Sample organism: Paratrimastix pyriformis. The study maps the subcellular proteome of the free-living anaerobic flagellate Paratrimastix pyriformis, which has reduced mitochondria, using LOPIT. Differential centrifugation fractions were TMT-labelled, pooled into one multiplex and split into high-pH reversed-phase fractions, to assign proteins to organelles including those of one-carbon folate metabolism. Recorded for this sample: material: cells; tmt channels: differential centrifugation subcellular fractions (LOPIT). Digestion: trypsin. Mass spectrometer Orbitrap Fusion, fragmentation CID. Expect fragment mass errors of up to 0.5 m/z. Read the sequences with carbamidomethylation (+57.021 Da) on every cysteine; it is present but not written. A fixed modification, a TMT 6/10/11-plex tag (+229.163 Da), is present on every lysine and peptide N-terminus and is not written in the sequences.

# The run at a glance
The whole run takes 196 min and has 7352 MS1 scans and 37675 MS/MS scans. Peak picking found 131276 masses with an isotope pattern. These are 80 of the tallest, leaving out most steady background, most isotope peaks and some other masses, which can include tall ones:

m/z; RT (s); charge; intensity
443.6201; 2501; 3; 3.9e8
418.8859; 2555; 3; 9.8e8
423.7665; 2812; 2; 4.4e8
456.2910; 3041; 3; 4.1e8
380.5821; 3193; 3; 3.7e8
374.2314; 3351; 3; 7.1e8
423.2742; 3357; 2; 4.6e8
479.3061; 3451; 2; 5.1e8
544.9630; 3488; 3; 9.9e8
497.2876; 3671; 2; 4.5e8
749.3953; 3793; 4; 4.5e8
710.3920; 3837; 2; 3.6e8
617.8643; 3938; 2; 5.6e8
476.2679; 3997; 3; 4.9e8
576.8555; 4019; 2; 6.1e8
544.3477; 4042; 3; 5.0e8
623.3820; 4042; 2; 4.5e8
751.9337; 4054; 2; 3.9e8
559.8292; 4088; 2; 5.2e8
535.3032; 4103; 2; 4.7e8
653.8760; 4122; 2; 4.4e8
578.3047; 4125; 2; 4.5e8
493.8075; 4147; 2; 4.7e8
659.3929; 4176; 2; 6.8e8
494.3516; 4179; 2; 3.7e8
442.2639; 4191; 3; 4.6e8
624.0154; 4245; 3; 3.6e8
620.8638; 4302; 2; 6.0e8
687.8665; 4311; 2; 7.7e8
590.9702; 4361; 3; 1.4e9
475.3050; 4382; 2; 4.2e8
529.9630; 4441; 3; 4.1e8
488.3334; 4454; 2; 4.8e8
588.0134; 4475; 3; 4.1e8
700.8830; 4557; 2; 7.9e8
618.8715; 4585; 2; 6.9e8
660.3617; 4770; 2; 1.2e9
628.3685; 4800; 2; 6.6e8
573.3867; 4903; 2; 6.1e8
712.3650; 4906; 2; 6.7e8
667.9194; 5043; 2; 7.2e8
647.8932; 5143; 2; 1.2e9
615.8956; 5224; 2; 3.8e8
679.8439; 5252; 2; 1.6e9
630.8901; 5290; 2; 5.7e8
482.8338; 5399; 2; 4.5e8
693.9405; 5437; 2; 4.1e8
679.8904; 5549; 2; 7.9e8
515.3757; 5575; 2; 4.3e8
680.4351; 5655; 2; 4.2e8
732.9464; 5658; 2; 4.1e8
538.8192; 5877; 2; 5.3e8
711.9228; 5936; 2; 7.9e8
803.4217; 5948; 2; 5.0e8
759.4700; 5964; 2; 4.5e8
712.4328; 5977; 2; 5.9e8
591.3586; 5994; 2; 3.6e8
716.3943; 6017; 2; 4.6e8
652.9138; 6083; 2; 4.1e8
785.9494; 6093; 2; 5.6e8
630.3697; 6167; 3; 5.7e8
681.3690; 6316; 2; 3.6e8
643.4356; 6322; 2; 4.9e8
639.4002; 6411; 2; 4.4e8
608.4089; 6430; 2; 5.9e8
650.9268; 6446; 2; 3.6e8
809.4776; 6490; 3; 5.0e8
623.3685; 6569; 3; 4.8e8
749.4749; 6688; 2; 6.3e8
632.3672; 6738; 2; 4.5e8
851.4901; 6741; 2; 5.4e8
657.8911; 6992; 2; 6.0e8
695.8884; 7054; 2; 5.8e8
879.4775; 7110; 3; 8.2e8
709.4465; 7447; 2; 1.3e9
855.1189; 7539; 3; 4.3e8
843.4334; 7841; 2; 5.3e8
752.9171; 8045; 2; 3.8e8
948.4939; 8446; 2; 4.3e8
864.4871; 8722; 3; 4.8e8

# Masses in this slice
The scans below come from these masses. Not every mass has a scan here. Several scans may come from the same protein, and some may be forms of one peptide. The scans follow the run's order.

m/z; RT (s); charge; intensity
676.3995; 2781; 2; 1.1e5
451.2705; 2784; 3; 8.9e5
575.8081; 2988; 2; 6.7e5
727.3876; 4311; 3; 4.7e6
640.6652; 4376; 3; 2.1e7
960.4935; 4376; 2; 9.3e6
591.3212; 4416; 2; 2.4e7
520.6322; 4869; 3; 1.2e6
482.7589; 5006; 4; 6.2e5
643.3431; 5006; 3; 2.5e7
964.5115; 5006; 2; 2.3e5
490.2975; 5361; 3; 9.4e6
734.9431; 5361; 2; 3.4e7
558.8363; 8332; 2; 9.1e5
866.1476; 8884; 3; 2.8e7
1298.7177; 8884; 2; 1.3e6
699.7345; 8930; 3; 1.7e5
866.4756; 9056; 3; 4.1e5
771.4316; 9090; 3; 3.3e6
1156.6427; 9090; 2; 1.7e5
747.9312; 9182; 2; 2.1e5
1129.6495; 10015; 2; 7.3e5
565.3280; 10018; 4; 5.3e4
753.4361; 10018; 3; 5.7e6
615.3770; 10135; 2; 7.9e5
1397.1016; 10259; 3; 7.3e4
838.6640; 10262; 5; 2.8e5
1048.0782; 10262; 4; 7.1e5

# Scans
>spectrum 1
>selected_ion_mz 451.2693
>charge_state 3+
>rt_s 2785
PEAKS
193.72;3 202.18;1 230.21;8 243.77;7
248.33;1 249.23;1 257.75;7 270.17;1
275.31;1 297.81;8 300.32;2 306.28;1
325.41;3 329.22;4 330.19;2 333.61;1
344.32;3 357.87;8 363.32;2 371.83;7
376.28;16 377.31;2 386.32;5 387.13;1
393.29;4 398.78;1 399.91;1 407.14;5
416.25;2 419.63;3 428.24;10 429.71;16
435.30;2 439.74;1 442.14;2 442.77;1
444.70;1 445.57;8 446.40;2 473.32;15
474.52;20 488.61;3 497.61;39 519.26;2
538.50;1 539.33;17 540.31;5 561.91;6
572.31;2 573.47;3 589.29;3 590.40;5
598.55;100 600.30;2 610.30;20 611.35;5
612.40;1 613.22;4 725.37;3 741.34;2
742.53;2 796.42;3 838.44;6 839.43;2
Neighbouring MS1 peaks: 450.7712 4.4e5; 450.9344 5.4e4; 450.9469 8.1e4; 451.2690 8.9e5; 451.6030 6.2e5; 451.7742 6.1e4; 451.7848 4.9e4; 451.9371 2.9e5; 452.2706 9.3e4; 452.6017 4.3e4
Ranking:
* RQPMAYK (99%)
Protein: transketolase (PAPYR_458, A0ABQ8UYJ8)
Interpreted peaks:
y1: 376.28
y2: 539.33
y3: 610.30
y5: 838.44
y5 2+: 419.63
b1: 386.32
b1 2+: 193.72
b2 2+: 257.75
b5 2+: 407.14
b4-NH3: 725.37
b5-NH3: 796.42
precursor-H2O 3+: 445.57
y1 isotope: 377.31
b1 isotope: 387.13
y2 isotope: 540.31
y5 isotope: 839.43

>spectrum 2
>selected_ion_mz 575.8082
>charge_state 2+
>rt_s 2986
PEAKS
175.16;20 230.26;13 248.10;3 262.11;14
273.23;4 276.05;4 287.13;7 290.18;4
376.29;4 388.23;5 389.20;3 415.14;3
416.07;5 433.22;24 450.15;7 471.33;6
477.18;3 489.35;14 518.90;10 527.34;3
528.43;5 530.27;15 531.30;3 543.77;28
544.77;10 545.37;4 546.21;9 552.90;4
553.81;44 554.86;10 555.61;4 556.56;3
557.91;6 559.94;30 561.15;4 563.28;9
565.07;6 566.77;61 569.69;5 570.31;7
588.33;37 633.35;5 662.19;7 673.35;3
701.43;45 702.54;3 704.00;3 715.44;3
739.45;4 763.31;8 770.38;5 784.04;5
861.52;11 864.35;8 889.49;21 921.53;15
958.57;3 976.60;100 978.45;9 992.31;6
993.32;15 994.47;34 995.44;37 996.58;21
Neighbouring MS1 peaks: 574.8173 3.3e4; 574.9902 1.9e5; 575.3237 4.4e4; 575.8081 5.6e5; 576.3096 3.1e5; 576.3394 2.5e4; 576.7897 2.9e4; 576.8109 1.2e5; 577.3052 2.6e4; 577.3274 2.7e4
Ranking:
* GTTVICDR (99%)
Protein: dTMP kinase (PAPYR_7323, A0ABQ8UIZ2)
Interpreted peaks:
y1: 175.16
y2: 290.18
y3: 450.15
y4: 563.28
y6: 763.31
y7: 864.35
b1: 287.13
b2: 388.23
b3: 489.35
b4: 588.33
b5: 701.43
b6: 861.52
b7: 976.60
y4-H2O: 545.37
y4-NH3: 546.21
b3-H2O: 471.33
b4-H2O: 570.31
b7-H2O: 958.57
precursor-H2O 2+: 566.77
b5 isotope: 702.54

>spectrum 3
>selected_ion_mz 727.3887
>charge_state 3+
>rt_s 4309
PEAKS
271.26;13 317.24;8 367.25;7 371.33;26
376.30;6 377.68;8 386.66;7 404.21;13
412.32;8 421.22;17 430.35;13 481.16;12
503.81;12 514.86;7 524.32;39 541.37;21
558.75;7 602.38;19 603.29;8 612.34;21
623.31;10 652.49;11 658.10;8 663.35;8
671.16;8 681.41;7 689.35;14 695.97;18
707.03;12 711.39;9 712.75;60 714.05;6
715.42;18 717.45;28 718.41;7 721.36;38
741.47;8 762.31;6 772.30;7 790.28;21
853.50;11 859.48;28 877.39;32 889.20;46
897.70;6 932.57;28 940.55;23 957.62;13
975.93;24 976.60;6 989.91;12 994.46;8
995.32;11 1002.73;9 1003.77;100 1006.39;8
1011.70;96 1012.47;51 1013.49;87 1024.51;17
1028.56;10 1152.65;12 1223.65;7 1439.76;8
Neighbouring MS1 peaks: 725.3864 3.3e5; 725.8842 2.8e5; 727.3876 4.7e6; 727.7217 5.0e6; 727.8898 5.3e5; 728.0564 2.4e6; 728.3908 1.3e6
Ranking:
* SSPTSTSFQASETVPLRR (99%)
Protein: GPR1/FUN34/yaaH family protein (PAPYR_6476, A0ABQ8UF80)
Interpreted peaks:
y4: 541.37
y4 2+: 271.26
y6: 741.47
y6 2+: 371.33
y8: 957.62
y9: 1028.56
y9 2+: 514.86
y11 2+: 652.49
y12 2+: 695.97
y16 2+: 889.20
y17 2+: 932.57
b1: 317.24
b2: 404.21
b4: 602.38
b5: 689.35
b7: 877.39
b8: 1024.51
b9: 1152.65
b10: 1223.65
b10 2+: 612.34
b12: 1439.76
b17 2+: 1003.77
y4-NH3: 524.32
y5-NH3: 623.31
y7-NH3: 853.50
y8-NH3: 940.55
b6-H2O: 772.30
b7-H2O: 859.48
b12-H2O 2+: 711.39
b17-H2O 2+: 994.46
a2: 376.30
b6 or y14 2+: 790.28
precursor-H2O 3+: 721.36
b4 isotope: 603.29

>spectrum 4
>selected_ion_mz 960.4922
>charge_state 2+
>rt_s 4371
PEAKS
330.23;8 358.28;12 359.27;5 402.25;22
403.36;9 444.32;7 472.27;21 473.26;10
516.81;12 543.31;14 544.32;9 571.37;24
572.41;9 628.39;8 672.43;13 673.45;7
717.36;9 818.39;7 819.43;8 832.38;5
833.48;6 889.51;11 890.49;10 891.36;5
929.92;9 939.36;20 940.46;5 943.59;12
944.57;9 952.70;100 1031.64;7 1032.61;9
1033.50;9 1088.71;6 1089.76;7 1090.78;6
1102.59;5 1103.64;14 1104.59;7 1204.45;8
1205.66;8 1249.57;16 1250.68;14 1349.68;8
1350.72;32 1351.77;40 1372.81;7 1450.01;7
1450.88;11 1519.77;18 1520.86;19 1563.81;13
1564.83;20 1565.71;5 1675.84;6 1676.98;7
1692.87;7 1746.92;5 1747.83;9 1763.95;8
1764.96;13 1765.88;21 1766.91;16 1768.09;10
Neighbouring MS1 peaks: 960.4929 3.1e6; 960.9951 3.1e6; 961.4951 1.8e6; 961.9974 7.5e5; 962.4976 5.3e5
Ranking:
* QNVTCQAATSVEGVAR (99%)
Protein: transketolase (PAPYR_458, A0ABQ8UYJ8)
Interpreted peaks:
y4: 402.25
y7: 717.36
y8: 818.39
y9: 889.51
y11: 1088.71
y13: 1349.68
b1: 358.28
b2: 472.27
b3: 571.37
b4: 672.43
b5: 832.38
b7: 1031.64
b8: 1102.59
b11-NH3: 1372.81
a1: 330.23
a2: 444.32
a3: 543.31
b6-NH3 or y10-NH3: 943.59
b3 isotope: 572.41
b4 isotope: 673.45

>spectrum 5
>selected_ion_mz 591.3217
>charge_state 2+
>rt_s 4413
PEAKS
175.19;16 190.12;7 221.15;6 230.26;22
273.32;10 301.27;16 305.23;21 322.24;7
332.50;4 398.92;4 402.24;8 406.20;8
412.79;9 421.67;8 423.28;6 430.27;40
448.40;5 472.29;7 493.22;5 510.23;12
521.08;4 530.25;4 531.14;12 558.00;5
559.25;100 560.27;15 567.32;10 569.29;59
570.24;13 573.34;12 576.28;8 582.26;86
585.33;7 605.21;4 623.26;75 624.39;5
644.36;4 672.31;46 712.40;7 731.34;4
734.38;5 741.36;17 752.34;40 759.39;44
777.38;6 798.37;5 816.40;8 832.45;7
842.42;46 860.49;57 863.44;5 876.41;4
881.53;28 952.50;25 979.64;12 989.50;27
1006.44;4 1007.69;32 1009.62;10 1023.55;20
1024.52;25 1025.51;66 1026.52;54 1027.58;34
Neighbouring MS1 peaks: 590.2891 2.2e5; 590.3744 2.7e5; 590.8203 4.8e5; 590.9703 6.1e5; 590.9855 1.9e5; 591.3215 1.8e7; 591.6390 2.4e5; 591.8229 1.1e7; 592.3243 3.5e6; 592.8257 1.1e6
Ranking:
* AEELSTFR (99%)
Protein: transketolase (PAPYR_458, A0ABQ8UYJ8)
Interpreted peaks:
y1: 175.19
y2: 322.24
y3: 423.28
y4: 510.23
y5: 623.26
y6: 752.34
y7: 881.53
b1: 301.27
b2: 430.27
b3: 559.25
b4: 672.31
b5: 759.39
b6: 860.49
b7: 1007.69
y2-NH3: 305.23
y3-NH3: 406.20
y4-NH3: 493.22
y5-H2O: 605.21
y6-H2O: 734.38
y7-H2O: 863.44
b5-H2O: 741.36
b6-H2O: 842.42
b7-H2O: 989.50
a1: 273.32
a2: 402.24
a3: 531.14
a4: 644.36
a5: 731.34
a6: 832.45
a7: 979.64
precursor-H2O 2+: 582.26
b3 isotope: 560.27
y5 isotope: 624.39

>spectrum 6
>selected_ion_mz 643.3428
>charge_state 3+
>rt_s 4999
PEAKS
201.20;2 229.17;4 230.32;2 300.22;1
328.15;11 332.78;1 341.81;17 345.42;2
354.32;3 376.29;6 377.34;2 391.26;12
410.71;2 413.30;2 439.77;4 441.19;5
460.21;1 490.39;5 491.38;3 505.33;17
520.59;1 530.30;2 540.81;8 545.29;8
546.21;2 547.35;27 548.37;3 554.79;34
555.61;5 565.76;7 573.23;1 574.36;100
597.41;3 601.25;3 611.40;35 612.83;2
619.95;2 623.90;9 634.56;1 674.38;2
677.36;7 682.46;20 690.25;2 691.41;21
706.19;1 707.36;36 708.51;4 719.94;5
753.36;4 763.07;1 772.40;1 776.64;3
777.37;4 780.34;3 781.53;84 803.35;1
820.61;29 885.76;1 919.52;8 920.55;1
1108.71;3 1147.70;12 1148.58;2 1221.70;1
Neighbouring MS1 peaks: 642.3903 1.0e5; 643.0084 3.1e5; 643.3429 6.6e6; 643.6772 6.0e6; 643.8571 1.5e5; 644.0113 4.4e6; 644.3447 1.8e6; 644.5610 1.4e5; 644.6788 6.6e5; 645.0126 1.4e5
Ranking:
* DAEHVPMVLCGNK (99%)
Protein: transketolase (PAPYR_458, A0ABQ8UYJ8)
Interpreted peaks:
y1: 376.29
y2: 490.39
y3: 547.35
y4: 707.36
y4 2+: 354.32
y5: 820.61
y6: 919.52
y8: 1147.70
y8 2+: 574.36
y9 2+: 623.90
b3: 545.29
b4 2+: 341.81
b5: 781.53
b5 2+: 391.26
b6 2+: 439.77
b7 2+: 505.33
b8: 1108.71
b8 2+: 554.79
b9: 1221.70
b9 2+: 611.40
b10 2+: 691.41
b11 2+: 719.94
b12 2+: 777.37
b4 or b10-H2O 2+: 682.46
y1 isotope: 377.34
b3 isotope: 546.21
y3 isotope: 548.37
y4 isotope: 708.51
y6 isotope: 920.55
y8 isotope: 1148.58

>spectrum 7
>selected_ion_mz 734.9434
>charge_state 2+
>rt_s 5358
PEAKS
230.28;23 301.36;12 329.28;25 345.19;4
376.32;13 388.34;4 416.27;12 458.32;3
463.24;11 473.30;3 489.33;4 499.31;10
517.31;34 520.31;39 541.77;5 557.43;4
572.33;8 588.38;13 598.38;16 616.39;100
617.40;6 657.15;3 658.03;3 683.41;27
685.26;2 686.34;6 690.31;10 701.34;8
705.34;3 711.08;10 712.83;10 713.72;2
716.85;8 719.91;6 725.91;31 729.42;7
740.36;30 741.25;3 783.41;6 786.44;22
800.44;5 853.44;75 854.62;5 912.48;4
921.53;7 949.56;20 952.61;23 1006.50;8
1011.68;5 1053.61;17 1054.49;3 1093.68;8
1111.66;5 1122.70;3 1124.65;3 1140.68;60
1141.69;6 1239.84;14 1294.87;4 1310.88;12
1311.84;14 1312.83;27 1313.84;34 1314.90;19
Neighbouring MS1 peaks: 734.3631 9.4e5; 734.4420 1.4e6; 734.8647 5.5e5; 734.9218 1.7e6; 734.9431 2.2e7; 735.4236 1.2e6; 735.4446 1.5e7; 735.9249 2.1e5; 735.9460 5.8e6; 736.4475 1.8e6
Ranking:
* VSTVIGYGSK (99%)
Protein: transketolase (PAPYR_458, A0ABQ8UYJ8)
Interpreted peaks:
y1: 376.32
y2: 463.24
y3: 520.31
y4: 683.41
y5: 740.36
y6: 853.44
y7: 952.61
y8: 1053.61
y9: 1140.68
b1: 329.28
b2: 416.27
b3: 517.31
b4: 616.39
b5: 729.42
b6: 786.44
b7: 949.56
b8: 1006.50
b9: 1093.68
y9-H2O: 1122.70
b3-H2O: 499.31
b4-H2O: 598.38
a1: 301.36
a2: 388.34
a3: 489.33
a4: 588.38
a7: 921.53
precursor-H2O 2+: 725.91
b4 isotope: 617.40
y5 isotope: 741.25
y6 isotope: 854.62
y8 isotope: 1054.49
y9 isotope: 1141.69

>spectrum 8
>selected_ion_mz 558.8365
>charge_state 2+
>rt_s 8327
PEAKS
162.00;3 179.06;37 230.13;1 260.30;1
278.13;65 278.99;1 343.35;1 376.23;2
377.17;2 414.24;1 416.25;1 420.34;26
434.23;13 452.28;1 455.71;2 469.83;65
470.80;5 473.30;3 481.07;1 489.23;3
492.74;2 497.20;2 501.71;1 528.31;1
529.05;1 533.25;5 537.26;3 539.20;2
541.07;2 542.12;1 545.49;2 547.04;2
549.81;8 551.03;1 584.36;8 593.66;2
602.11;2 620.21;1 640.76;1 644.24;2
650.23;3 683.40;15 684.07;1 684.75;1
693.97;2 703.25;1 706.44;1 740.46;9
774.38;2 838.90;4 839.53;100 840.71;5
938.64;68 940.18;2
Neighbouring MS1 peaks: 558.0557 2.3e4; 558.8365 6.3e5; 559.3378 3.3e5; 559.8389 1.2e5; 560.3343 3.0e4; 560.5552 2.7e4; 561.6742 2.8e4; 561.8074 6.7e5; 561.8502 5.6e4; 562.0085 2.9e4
Ranking:
* IAGLVGVVC (99%)
Protein: GPR1/FUN34/yaaH family protein (PAPYR_6476, A0ABQ8UF80)
Interpreted peaks:
y1: 179.06
y2: 278.13
y4: 434.23
y5: 533.25
b4: 584.36
b5: 683.40
b6: 740.46
b7: 839.53
b8: 938.64
y1-NH3: 162.00
precursor-H2O 2+: 549.81
b7 isotope: 840.71

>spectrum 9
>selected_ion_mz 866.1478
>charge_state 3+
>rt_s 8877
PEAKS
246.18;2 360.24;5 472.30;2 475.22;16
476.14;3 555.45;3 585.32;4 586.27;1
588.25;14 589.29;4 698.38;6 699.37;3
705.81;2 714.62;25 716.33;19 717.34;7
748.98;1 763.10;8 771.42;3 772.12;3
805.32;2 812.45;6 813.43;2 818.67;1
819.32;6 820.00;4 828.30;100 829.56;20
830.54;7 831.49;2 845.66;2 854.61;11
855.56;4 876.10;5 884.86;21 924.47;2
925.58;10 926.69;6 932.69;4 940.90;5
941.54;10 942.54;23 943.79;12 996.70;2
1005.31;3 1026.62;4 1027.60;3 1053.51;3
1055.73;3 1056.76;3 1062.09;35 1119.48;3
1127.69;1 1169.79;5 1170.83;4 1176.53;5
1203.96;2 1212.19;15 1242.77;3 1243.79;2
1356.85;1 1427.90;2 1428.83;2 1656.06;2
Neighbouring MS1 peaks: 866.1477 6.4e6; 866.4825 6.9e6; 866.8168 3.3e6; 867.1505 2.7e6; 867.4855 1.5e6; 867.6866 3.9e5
Ranking:
* NQILNLTTDNANILLQIDNAR (99%)
Protein: Keratin, type I cytoskeletal 10 (KRT10, P13645, Homo sapiens) (or a close relative), a common contaminant
Interpreted peaks:
y2: 246.18
y3: 360.24
y4: 475.22
y5: 588.25
y6: 716.33
y7: 829.56
y8: 942.54
y9: 1055.73
y10: 1169.79
b2: 472.30
b6: 925.58
b7: 1026.62
b8: 1127.69
b9: 1242.77
b11 2+: 714.62
b12 2+: 771.42
b13 2+: 828.30
b14 2+: 884.86
b16 2+: 1005.31
b17 2+: 1062.09
y4 isotope: 476.14
y5 isotope: 589.29
y6 isotope: 717.34
y7 isotope: 830.54
b6 isotope: 926.69
b7 isotope: 1027.60
b9 isotope: 1243.79

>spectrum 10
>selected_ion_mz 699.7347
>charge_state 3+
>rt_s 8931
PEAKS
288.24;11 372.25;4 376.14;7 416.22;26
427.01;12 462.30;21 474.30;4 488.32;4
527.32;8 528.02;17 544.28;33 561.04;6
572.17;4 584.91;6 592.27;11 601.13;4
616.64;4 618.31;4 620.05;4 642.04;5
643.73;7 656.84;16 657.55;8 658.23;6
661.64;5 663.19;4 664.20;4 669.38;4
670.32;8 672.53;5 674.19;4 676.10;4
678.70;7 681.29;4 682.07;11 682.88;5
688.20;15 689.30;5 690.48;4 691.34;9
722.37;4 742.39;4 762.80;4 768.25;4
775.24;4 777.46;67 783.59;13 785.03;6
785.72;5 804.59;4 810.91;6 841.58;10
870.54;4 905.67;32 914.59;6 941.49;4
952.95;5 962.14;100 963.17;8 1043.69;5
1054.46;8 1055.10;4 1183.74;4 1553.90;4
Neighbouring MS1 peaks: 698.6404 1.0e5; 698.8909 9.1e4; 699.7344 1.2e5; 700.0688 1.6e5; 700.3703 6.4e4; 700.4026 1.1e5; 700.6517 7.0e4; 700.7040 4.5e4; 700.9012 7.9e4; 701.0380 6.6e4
Ranking:
* IQAQISALEEQLQQIR (99%)
Protein: Keratin, type I cytoskeletal 10 (KRT10, P13645, Homo sapiens) (or a close relative), a common contaminant
Interpreted peaks:
y2: 288.24
y3: 416.22
y4: 544.28
y5: 657.55
y7: 914.59
y8: 1043.69
b4: 670.32
b5: 783.59
b6: 870.54
b7: 941.49
b8: 1054.46
b8 2+: 528.02
b9: 1183.74
b9 2+: 592.27
b10 2+: 656.84
b12: 1553.90
b12 2+: 777.46
b13 2+: 841.58
b14 2+: 905.67
b15 2+: 962.14
y4-NH3: 527.32

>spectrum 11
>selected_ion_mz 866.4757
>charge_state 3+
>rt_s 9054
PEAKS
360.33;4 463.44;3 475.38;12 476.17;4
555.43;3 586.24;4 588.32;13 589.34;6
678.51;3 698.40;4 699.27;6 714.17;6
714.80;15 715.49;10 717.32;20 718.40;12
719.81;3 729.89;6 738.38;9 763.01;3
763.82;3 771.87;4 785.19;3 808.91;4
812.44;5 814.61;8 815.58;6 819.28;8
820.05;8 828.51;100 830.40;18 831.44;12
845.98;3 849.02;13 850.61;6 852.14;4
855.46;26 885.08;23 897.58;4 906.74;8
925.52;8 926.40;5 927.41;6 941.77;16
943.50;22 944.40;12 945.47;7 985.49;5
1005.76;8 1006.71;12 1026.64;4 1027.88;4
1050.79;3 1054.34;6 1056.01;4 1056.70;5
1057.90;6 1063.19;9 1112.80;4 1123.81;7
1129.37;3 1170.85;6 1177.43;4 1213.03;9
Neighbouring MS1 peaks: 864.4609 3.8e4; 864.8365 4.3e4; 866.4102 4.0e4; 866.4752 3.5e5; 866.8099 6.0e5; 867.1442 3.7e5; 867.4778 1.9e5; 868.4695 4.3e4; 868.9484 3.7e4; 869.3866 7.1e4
Against scan 9, the neutral mass is about 0.98 Da heavier. The peaks in common include scan 9's b7, b11 2+, b16 2+, y4 and y5.
Ranking:
* NQILNLTTDNANILLQ[Deamidated]IDNAR (70%)
* NQILNLTTDNANILLQIDN[Deamidated]AR (15%)
Protein: Keratin, type I cytoskeletal 10 (KRT10, P13645, Homo sapiens) (or a close relative), a common contaminant
Interpreted peaks, assuming the first:
y4: 475.38
y5: 588.32
y6: 717.32
y7: 830.40
y8: 943.50
y9: 1056.70
y12 2+: 678.51
b4: 698.40
b7: 1026.64
b11 2+: 714.80
b16 2+: 1005.76
y6-H2O: 699.27
a6: 897.58
y5 isotope: 589.34
y7 isotope: 831.44
y8 isotope: 944.40

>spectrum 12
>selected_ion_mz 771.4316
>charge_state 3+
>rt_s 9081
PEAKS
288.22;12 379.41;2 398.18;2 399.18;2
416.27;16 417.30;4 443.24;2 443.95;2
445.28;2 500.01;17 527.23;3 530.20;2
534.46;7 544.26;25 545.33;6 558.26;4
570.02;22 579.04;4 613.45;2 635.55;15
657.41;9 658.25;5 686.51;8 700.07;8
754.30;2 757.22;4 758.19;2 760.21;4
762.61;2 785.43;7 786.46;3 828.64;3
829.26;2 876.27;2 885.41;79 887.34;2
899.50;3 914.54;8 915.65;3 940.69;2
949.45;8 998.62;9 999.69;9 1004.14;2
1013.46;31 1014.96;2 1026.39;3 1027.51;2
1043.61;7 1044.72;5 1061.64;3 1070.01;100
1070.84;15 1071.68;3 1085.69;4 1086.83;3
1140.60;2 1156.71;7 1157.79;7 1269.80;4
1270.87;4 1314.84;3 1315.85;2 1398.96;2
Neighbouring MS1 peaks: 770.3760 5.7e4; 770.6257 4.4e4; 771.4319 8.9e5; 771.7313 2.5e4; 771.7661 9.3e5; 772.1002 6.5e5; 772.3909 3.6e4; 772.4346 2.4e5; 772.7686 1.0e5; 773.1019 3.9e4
Compared with scan 10, this peptide measures about 215.09 Da heavier. Shared peaks include that scan's y2, y3, y4, y5, y7 and y8. Moved by the same mass, divided by the ion's charge: that scan's b6 to 1085.69 (b8 here), b8 to 1269.80 (b10 here), b8 2+ to 635.55 (b10 2+ here), b9 2+ to 700.07 (b11 2+ here), b13 2+ to 949.45 (b15 2+ here).
Ranking:
* SQIQAQISALEEQLQQIR (99%)
Protein: Keratin, type I cytoskeletal 10 (KRT10, P13645, Homo sapiens) (or a close relative), a common contaminant
Interpreted peaks:
y2: 288.22
y3: 416.27
y4: 544.26
y5: 657.41
y6: 785.43
y7: 914.54
y8: 1043.61
y11: 1314.84
b2: 445.28
b3: 558.26
b4: 686.51
b7 2+: 500.01
b8: 1085.69
b10: 1269.80
b10 2+: 635.55
b11 2+: 700.07
b13 2+: 828.64
b15 2+: 949.45
b16 2+: 1013.46
b17 2+: 1070.01
y4-NH3: 527.23
b9-H2O 2+ or y9-H2O 2+: 570.02
b14 2+ or b6: 885.41
b7 or y17 2+: 998.62
y4 isotope: 545.33
y6 isotope: 786.46
y7 isotope: 915.65
y8 isotope: 1044.72
b8 isotope: 1086.83
y11 isotope: 1315.85

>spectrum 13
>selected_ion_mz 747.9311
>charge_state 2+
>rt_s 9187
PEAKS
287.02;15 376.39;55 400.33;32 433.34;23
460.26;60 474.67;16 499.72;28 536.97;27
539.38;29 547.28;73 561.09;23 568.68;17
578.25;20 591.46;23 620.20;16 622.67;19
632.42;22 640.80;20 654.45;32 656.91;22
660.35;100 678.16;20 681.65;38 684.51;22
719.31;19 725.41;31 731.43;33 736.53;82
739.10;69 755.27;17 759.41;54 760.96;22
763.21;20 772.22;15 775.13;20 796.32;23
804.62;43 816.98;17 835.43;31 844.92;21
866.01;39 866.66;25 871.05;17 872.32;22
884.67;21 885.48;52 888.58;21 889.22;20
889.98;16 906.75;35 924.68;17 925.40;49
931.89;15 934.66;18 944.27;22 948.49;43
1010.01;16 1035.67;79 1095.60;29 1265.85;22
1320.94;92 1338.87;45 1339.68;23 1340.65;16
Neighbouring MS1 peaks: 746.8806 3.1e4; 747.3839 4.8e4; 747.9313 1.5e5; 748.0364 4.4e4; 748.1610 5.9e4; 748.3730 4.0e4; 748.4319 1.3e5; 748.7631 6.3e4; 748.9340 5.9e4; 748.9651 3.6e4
Ranking:
* GLFIVFEGLDR (99%)
Protein: dTMP kinase (PAPYR_7323, A0ABQ8UIZ2)
Interpreted peaks:
y4: 460.26
y6: 736.53
y7: 835.43
y8: 948.49
y8 2+: 474.67
y9: 1095.60
b1: 287.02
b2: 400.33
b3: 547.28
b4: 660.35
b5: 759.41
b6: 906.75
b7: 1035.67
b10: 1320.94
y6-NH3: 719.31
b6-H2O: 888.58
a4: 632.42
precursor-H2O 2+: 739.10

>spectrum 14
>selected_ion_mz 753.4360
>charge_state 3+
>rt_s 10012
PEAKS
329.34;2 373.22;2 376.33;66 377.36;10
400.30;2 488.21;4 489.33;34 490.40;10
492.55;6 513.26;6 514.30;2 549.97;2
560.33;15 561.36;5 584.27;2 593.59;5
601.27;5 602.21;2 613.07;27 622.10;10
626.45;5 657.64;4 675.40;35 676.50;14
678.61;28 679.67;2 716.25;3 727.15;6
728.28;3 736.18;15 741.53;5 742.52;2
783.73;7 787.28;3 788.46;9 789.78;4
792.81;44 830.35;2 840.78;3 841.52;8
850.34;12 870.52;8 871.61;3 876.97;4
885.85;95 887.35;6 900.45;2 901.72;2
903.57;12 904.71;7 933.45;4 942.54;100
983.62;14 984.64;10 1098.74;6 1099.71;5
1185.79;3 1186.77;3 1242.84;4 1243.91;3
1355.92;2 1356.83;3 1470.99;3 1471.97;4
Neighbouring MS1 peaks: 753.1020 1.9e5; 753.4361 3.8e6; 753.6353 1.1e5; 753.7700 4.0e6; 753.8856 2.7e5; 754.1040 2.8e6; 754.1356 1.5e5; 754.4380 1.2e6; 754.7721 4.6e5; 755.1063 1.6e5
Ranking:
* VAILDEIDSGLDIDALK (99%)
Protein: Iron-sulfur cluster assembly ATPase SufC (PAPYR_9323, A0ABQ8UCB6)
Interpreted peaks:
y1: 376.33
y2: 489.33
y3: 560.33
y4: 675.40
y5: 788.46
y6: 903.57
b2: 400.30
b3: 513.26
b4: 626.45
b5: 741.53
b6: 870.52
b7: 983.62
b8: 1098.74
b8 2+: 549.97
b9: 1185.79
b10 2+: 622.10
b11 2+: 678.61
b12 2+: 736.18
b13 2+: 792.81
b14 2+: 850.34
b15 2+: 885.85
b10-H2O 2+: 613.07
y1 isotope: 377.36
y2 isotope: 490.40
b3 isotope: 514.30
y3 isotope: 561.36
y4 isotope: 676.50
b5 isotope: 742.52
b6 isotope: 871.61
y6 isotope: 904.71
b7 isotope: 984.64
b8 isotope: 1099.71
b9 isotope: 1186.77

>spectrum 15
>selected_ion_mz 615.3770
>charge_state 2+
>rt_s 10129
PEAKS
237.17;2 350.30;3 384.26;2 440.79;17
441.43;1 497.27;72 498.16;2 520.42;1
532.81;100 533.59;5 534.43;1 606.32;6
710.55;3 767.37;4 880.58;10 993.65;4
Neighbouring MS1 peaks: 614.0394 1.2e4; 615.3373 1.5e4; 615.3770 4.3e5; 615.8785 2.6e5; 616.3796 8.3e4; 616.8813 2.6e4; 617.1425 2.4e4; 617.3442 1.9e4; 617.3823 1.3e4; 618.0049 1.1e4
Ranking:
* AAAGPLGLIAF (90%)
Protein: GPR1/FUN34/yaaH family protein (PAPYR_6476, A0ABQ8UF80)
Interpreted peaks:
y2: 237.17
y3: 350.30
b6: 710.55
b7: 767.37
b8: 880.58
b9: 993.65
precursor-H2O 2+: 606.32

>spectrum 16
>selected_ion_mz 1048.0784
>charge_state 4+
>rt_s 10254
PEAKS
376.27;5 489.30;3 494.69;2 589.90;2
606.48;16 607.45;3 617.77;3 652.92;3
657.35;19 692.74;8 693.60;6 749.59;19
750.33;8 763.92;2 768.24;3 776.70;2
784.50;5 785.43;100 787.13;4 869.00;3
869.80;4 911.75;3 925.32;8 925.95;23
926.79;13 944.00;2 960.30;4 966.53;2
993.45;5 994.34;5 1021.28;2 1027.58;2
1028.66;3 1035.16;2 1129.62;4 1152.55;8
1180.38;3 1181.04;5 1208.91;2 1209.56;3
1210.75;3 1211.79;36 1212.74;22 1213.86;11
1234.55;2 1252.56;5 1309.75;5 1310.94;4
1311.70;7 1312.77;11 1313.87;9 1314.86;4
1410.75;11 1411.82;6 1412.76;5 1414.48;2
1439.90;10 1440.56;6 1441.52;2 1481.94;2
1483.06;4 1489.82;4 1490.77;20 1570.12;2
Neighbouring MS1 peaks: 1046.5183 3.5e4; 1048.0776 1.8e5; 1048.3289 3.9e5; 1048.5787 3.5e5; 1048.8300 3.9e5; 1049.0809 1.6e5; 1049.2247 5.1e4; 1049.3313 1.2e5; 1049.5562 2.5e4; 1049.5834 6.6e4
Ranking:
* KLSEAVLNALAPALPELLGGSCDVTPSTCNYLK (99%)
Protein: transketolase (PAPYR_458, A0ABQ8UYJ8)
Interpreted peaks:
y1: 376.27
y2: 489.30
y6: 1027.58
y8: 1211.79
y8 2+: 606.48
y9: 1312.77
b11 2+: 785.43
b14 2+: 925.95
b19 2+: 1180.38
b20 2+: 1208.91
b21 2+: 1252.56
b25 2+: 1489.82
b10 2+ or y4-NH3: 749.59
y8 isotope: 1212.74

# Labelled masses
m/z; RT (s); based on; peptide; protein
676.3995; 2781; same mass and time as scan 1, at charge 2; RQPMAYK; transketolase (A0ABQ8UYJ8)
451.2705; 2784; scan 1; RQPMAYK; transketolase (A0ABQ8UYJ8)
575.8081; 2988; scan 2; GTTVICDR; dTMP kinase (A0ABQ8UIZ2)
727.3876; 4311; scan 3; SSPTSTSFQASETVPLRR; GPR1/FUN34/yaaH family protein (A0ABQ8UF80)
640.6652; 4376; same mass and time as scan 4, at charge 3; QNVTCQAATSVEGVAR; transketolase (A0ABQ8UYJ8)
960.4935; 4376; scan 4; QNVTCQAATSVEGVAR; transketolase (A0ABQ8UYJ8)
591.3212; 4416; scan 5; AEELSTFR; transketolase (A0ABQ8UYJ8)
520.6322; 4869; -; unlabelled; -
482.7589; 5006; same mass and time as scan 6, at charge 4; DAEHVPMVLCGNK; transketolase (A0ABQ8UYJ8)
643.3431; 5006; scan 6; DAEHVPMVLCGNK; transketolase (A0ABQ8UYJ8)
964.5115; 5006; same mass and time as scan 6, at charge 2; DAEHVPMVLCGNK; transketolase (A0ABQ8UYJ8)
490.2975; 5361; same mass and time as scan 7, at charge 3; VSTVIGYGSK; transketolase (A0ABQ8UYJ8)
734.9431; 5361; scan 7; VSTVIGYGSK; transketolase (A0ABQ8UYJ8)
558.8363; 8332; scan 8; IAGLVGVVC; GPR1/FUN34/yaaH family protein (A0ABQ8UF80)
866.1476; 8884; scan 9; NQILNLTTDNANILLQIDNAR; KRT10 of Homo sapiens (or a close relative), a contaminant
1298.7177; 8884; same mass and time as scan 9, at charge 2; NQILNLTTDNANILLQIDNAR; KRT10 of Homo sapiens (or a close relative), a contaminant
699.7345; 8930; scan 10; IQAQISALEEQLQQIR; KRT10 of Homo sapiens (or a close relative), a contaminant
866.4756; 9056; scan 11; NQILNLTTDNANILLQ[Deamidated]IDNAR (site uncertain); KRT10 of Homo sapiens (or a close relative), a contaminant
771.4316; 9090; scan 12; SQIQAQISALEEQLQQIR; KRT10 of Homo sapiens (or a close relative), a contaminant
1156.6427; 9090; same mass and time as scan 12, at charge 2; SQIQAQISALEEQLQQIR; KRT10 of Homo sapiens (or a close relative), a contaminant
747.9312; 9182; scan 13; GLFIVFEGLDR; dTMP kinase (A0ABQ8UIZ2)
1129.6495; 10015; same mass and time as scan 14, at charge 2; VAILDEIDSGLDIDALK; Iron-sulfur cluster assembly ATPase SufC (A0ABQ8UCB6)
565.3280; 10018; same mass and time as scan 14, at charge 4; VAILDEIDSGLDIDALK; Iron-sulfur cluster assembly ATPase SufC (A0ABQ8UCB6)
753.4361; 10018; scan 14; VAILDEIDSGLDIDALK; Iron-sulfur cluster assembly ATPase SufC (A0ABQ8UCB6)
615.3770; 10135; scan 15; AAAGPLGLIAF; GPR1/FUN34/yaaH family protein (A0ABQ8UF80)
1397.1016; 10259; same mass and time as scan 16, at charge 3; KLSEAVLNALAPALPELLGGSCDVTPSTCNYLK; transketolase (A0ABQ8UYJ8)
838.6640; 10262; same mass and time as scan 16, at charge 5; KLSEAVLNALAPALPELLGGSCDVTPSTCNYLK; transketolase (A0ABQ8UYJ8)
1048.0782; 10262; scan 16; KLSEAVLNALAPALPELLGGSCDVTPSTCNYLK; transketolase (A0ABQ8UYJ8)

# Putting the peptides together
- Scans 1, 4, 5, 6, 7 and 16: 6 peptides of transketolase (PAPYR_458, A0ABQ8UYJ8). These scans cover residues 75-87, 258-265, 418-427, 536-568, 699-714 and 767-773 of its 854 residues.
- Scans 2 and 13: 2 peptides of dTMP kinase (PAPYR_7323, A0ABQ8UIZ2). These scans cover residues 6-16 and 92-99 of its 261 residues.
- Scans 3, 8 and 15: 3 peptides of GPR1/FUN34/yaaH family protein (PAPYR_6476, A0ABQ8UF80). These scans cover residues 11-21, 162-170 and 227-244 of its 274 residues.
- Scans 9, 10, 11 and 12: 3 peptides of Keratin, type I cytoskeletal 10 (KRT10, P13645, Homo sapiens), a common contaminant. These scans cover residues 208-228 and 405-422 of its 584 residues.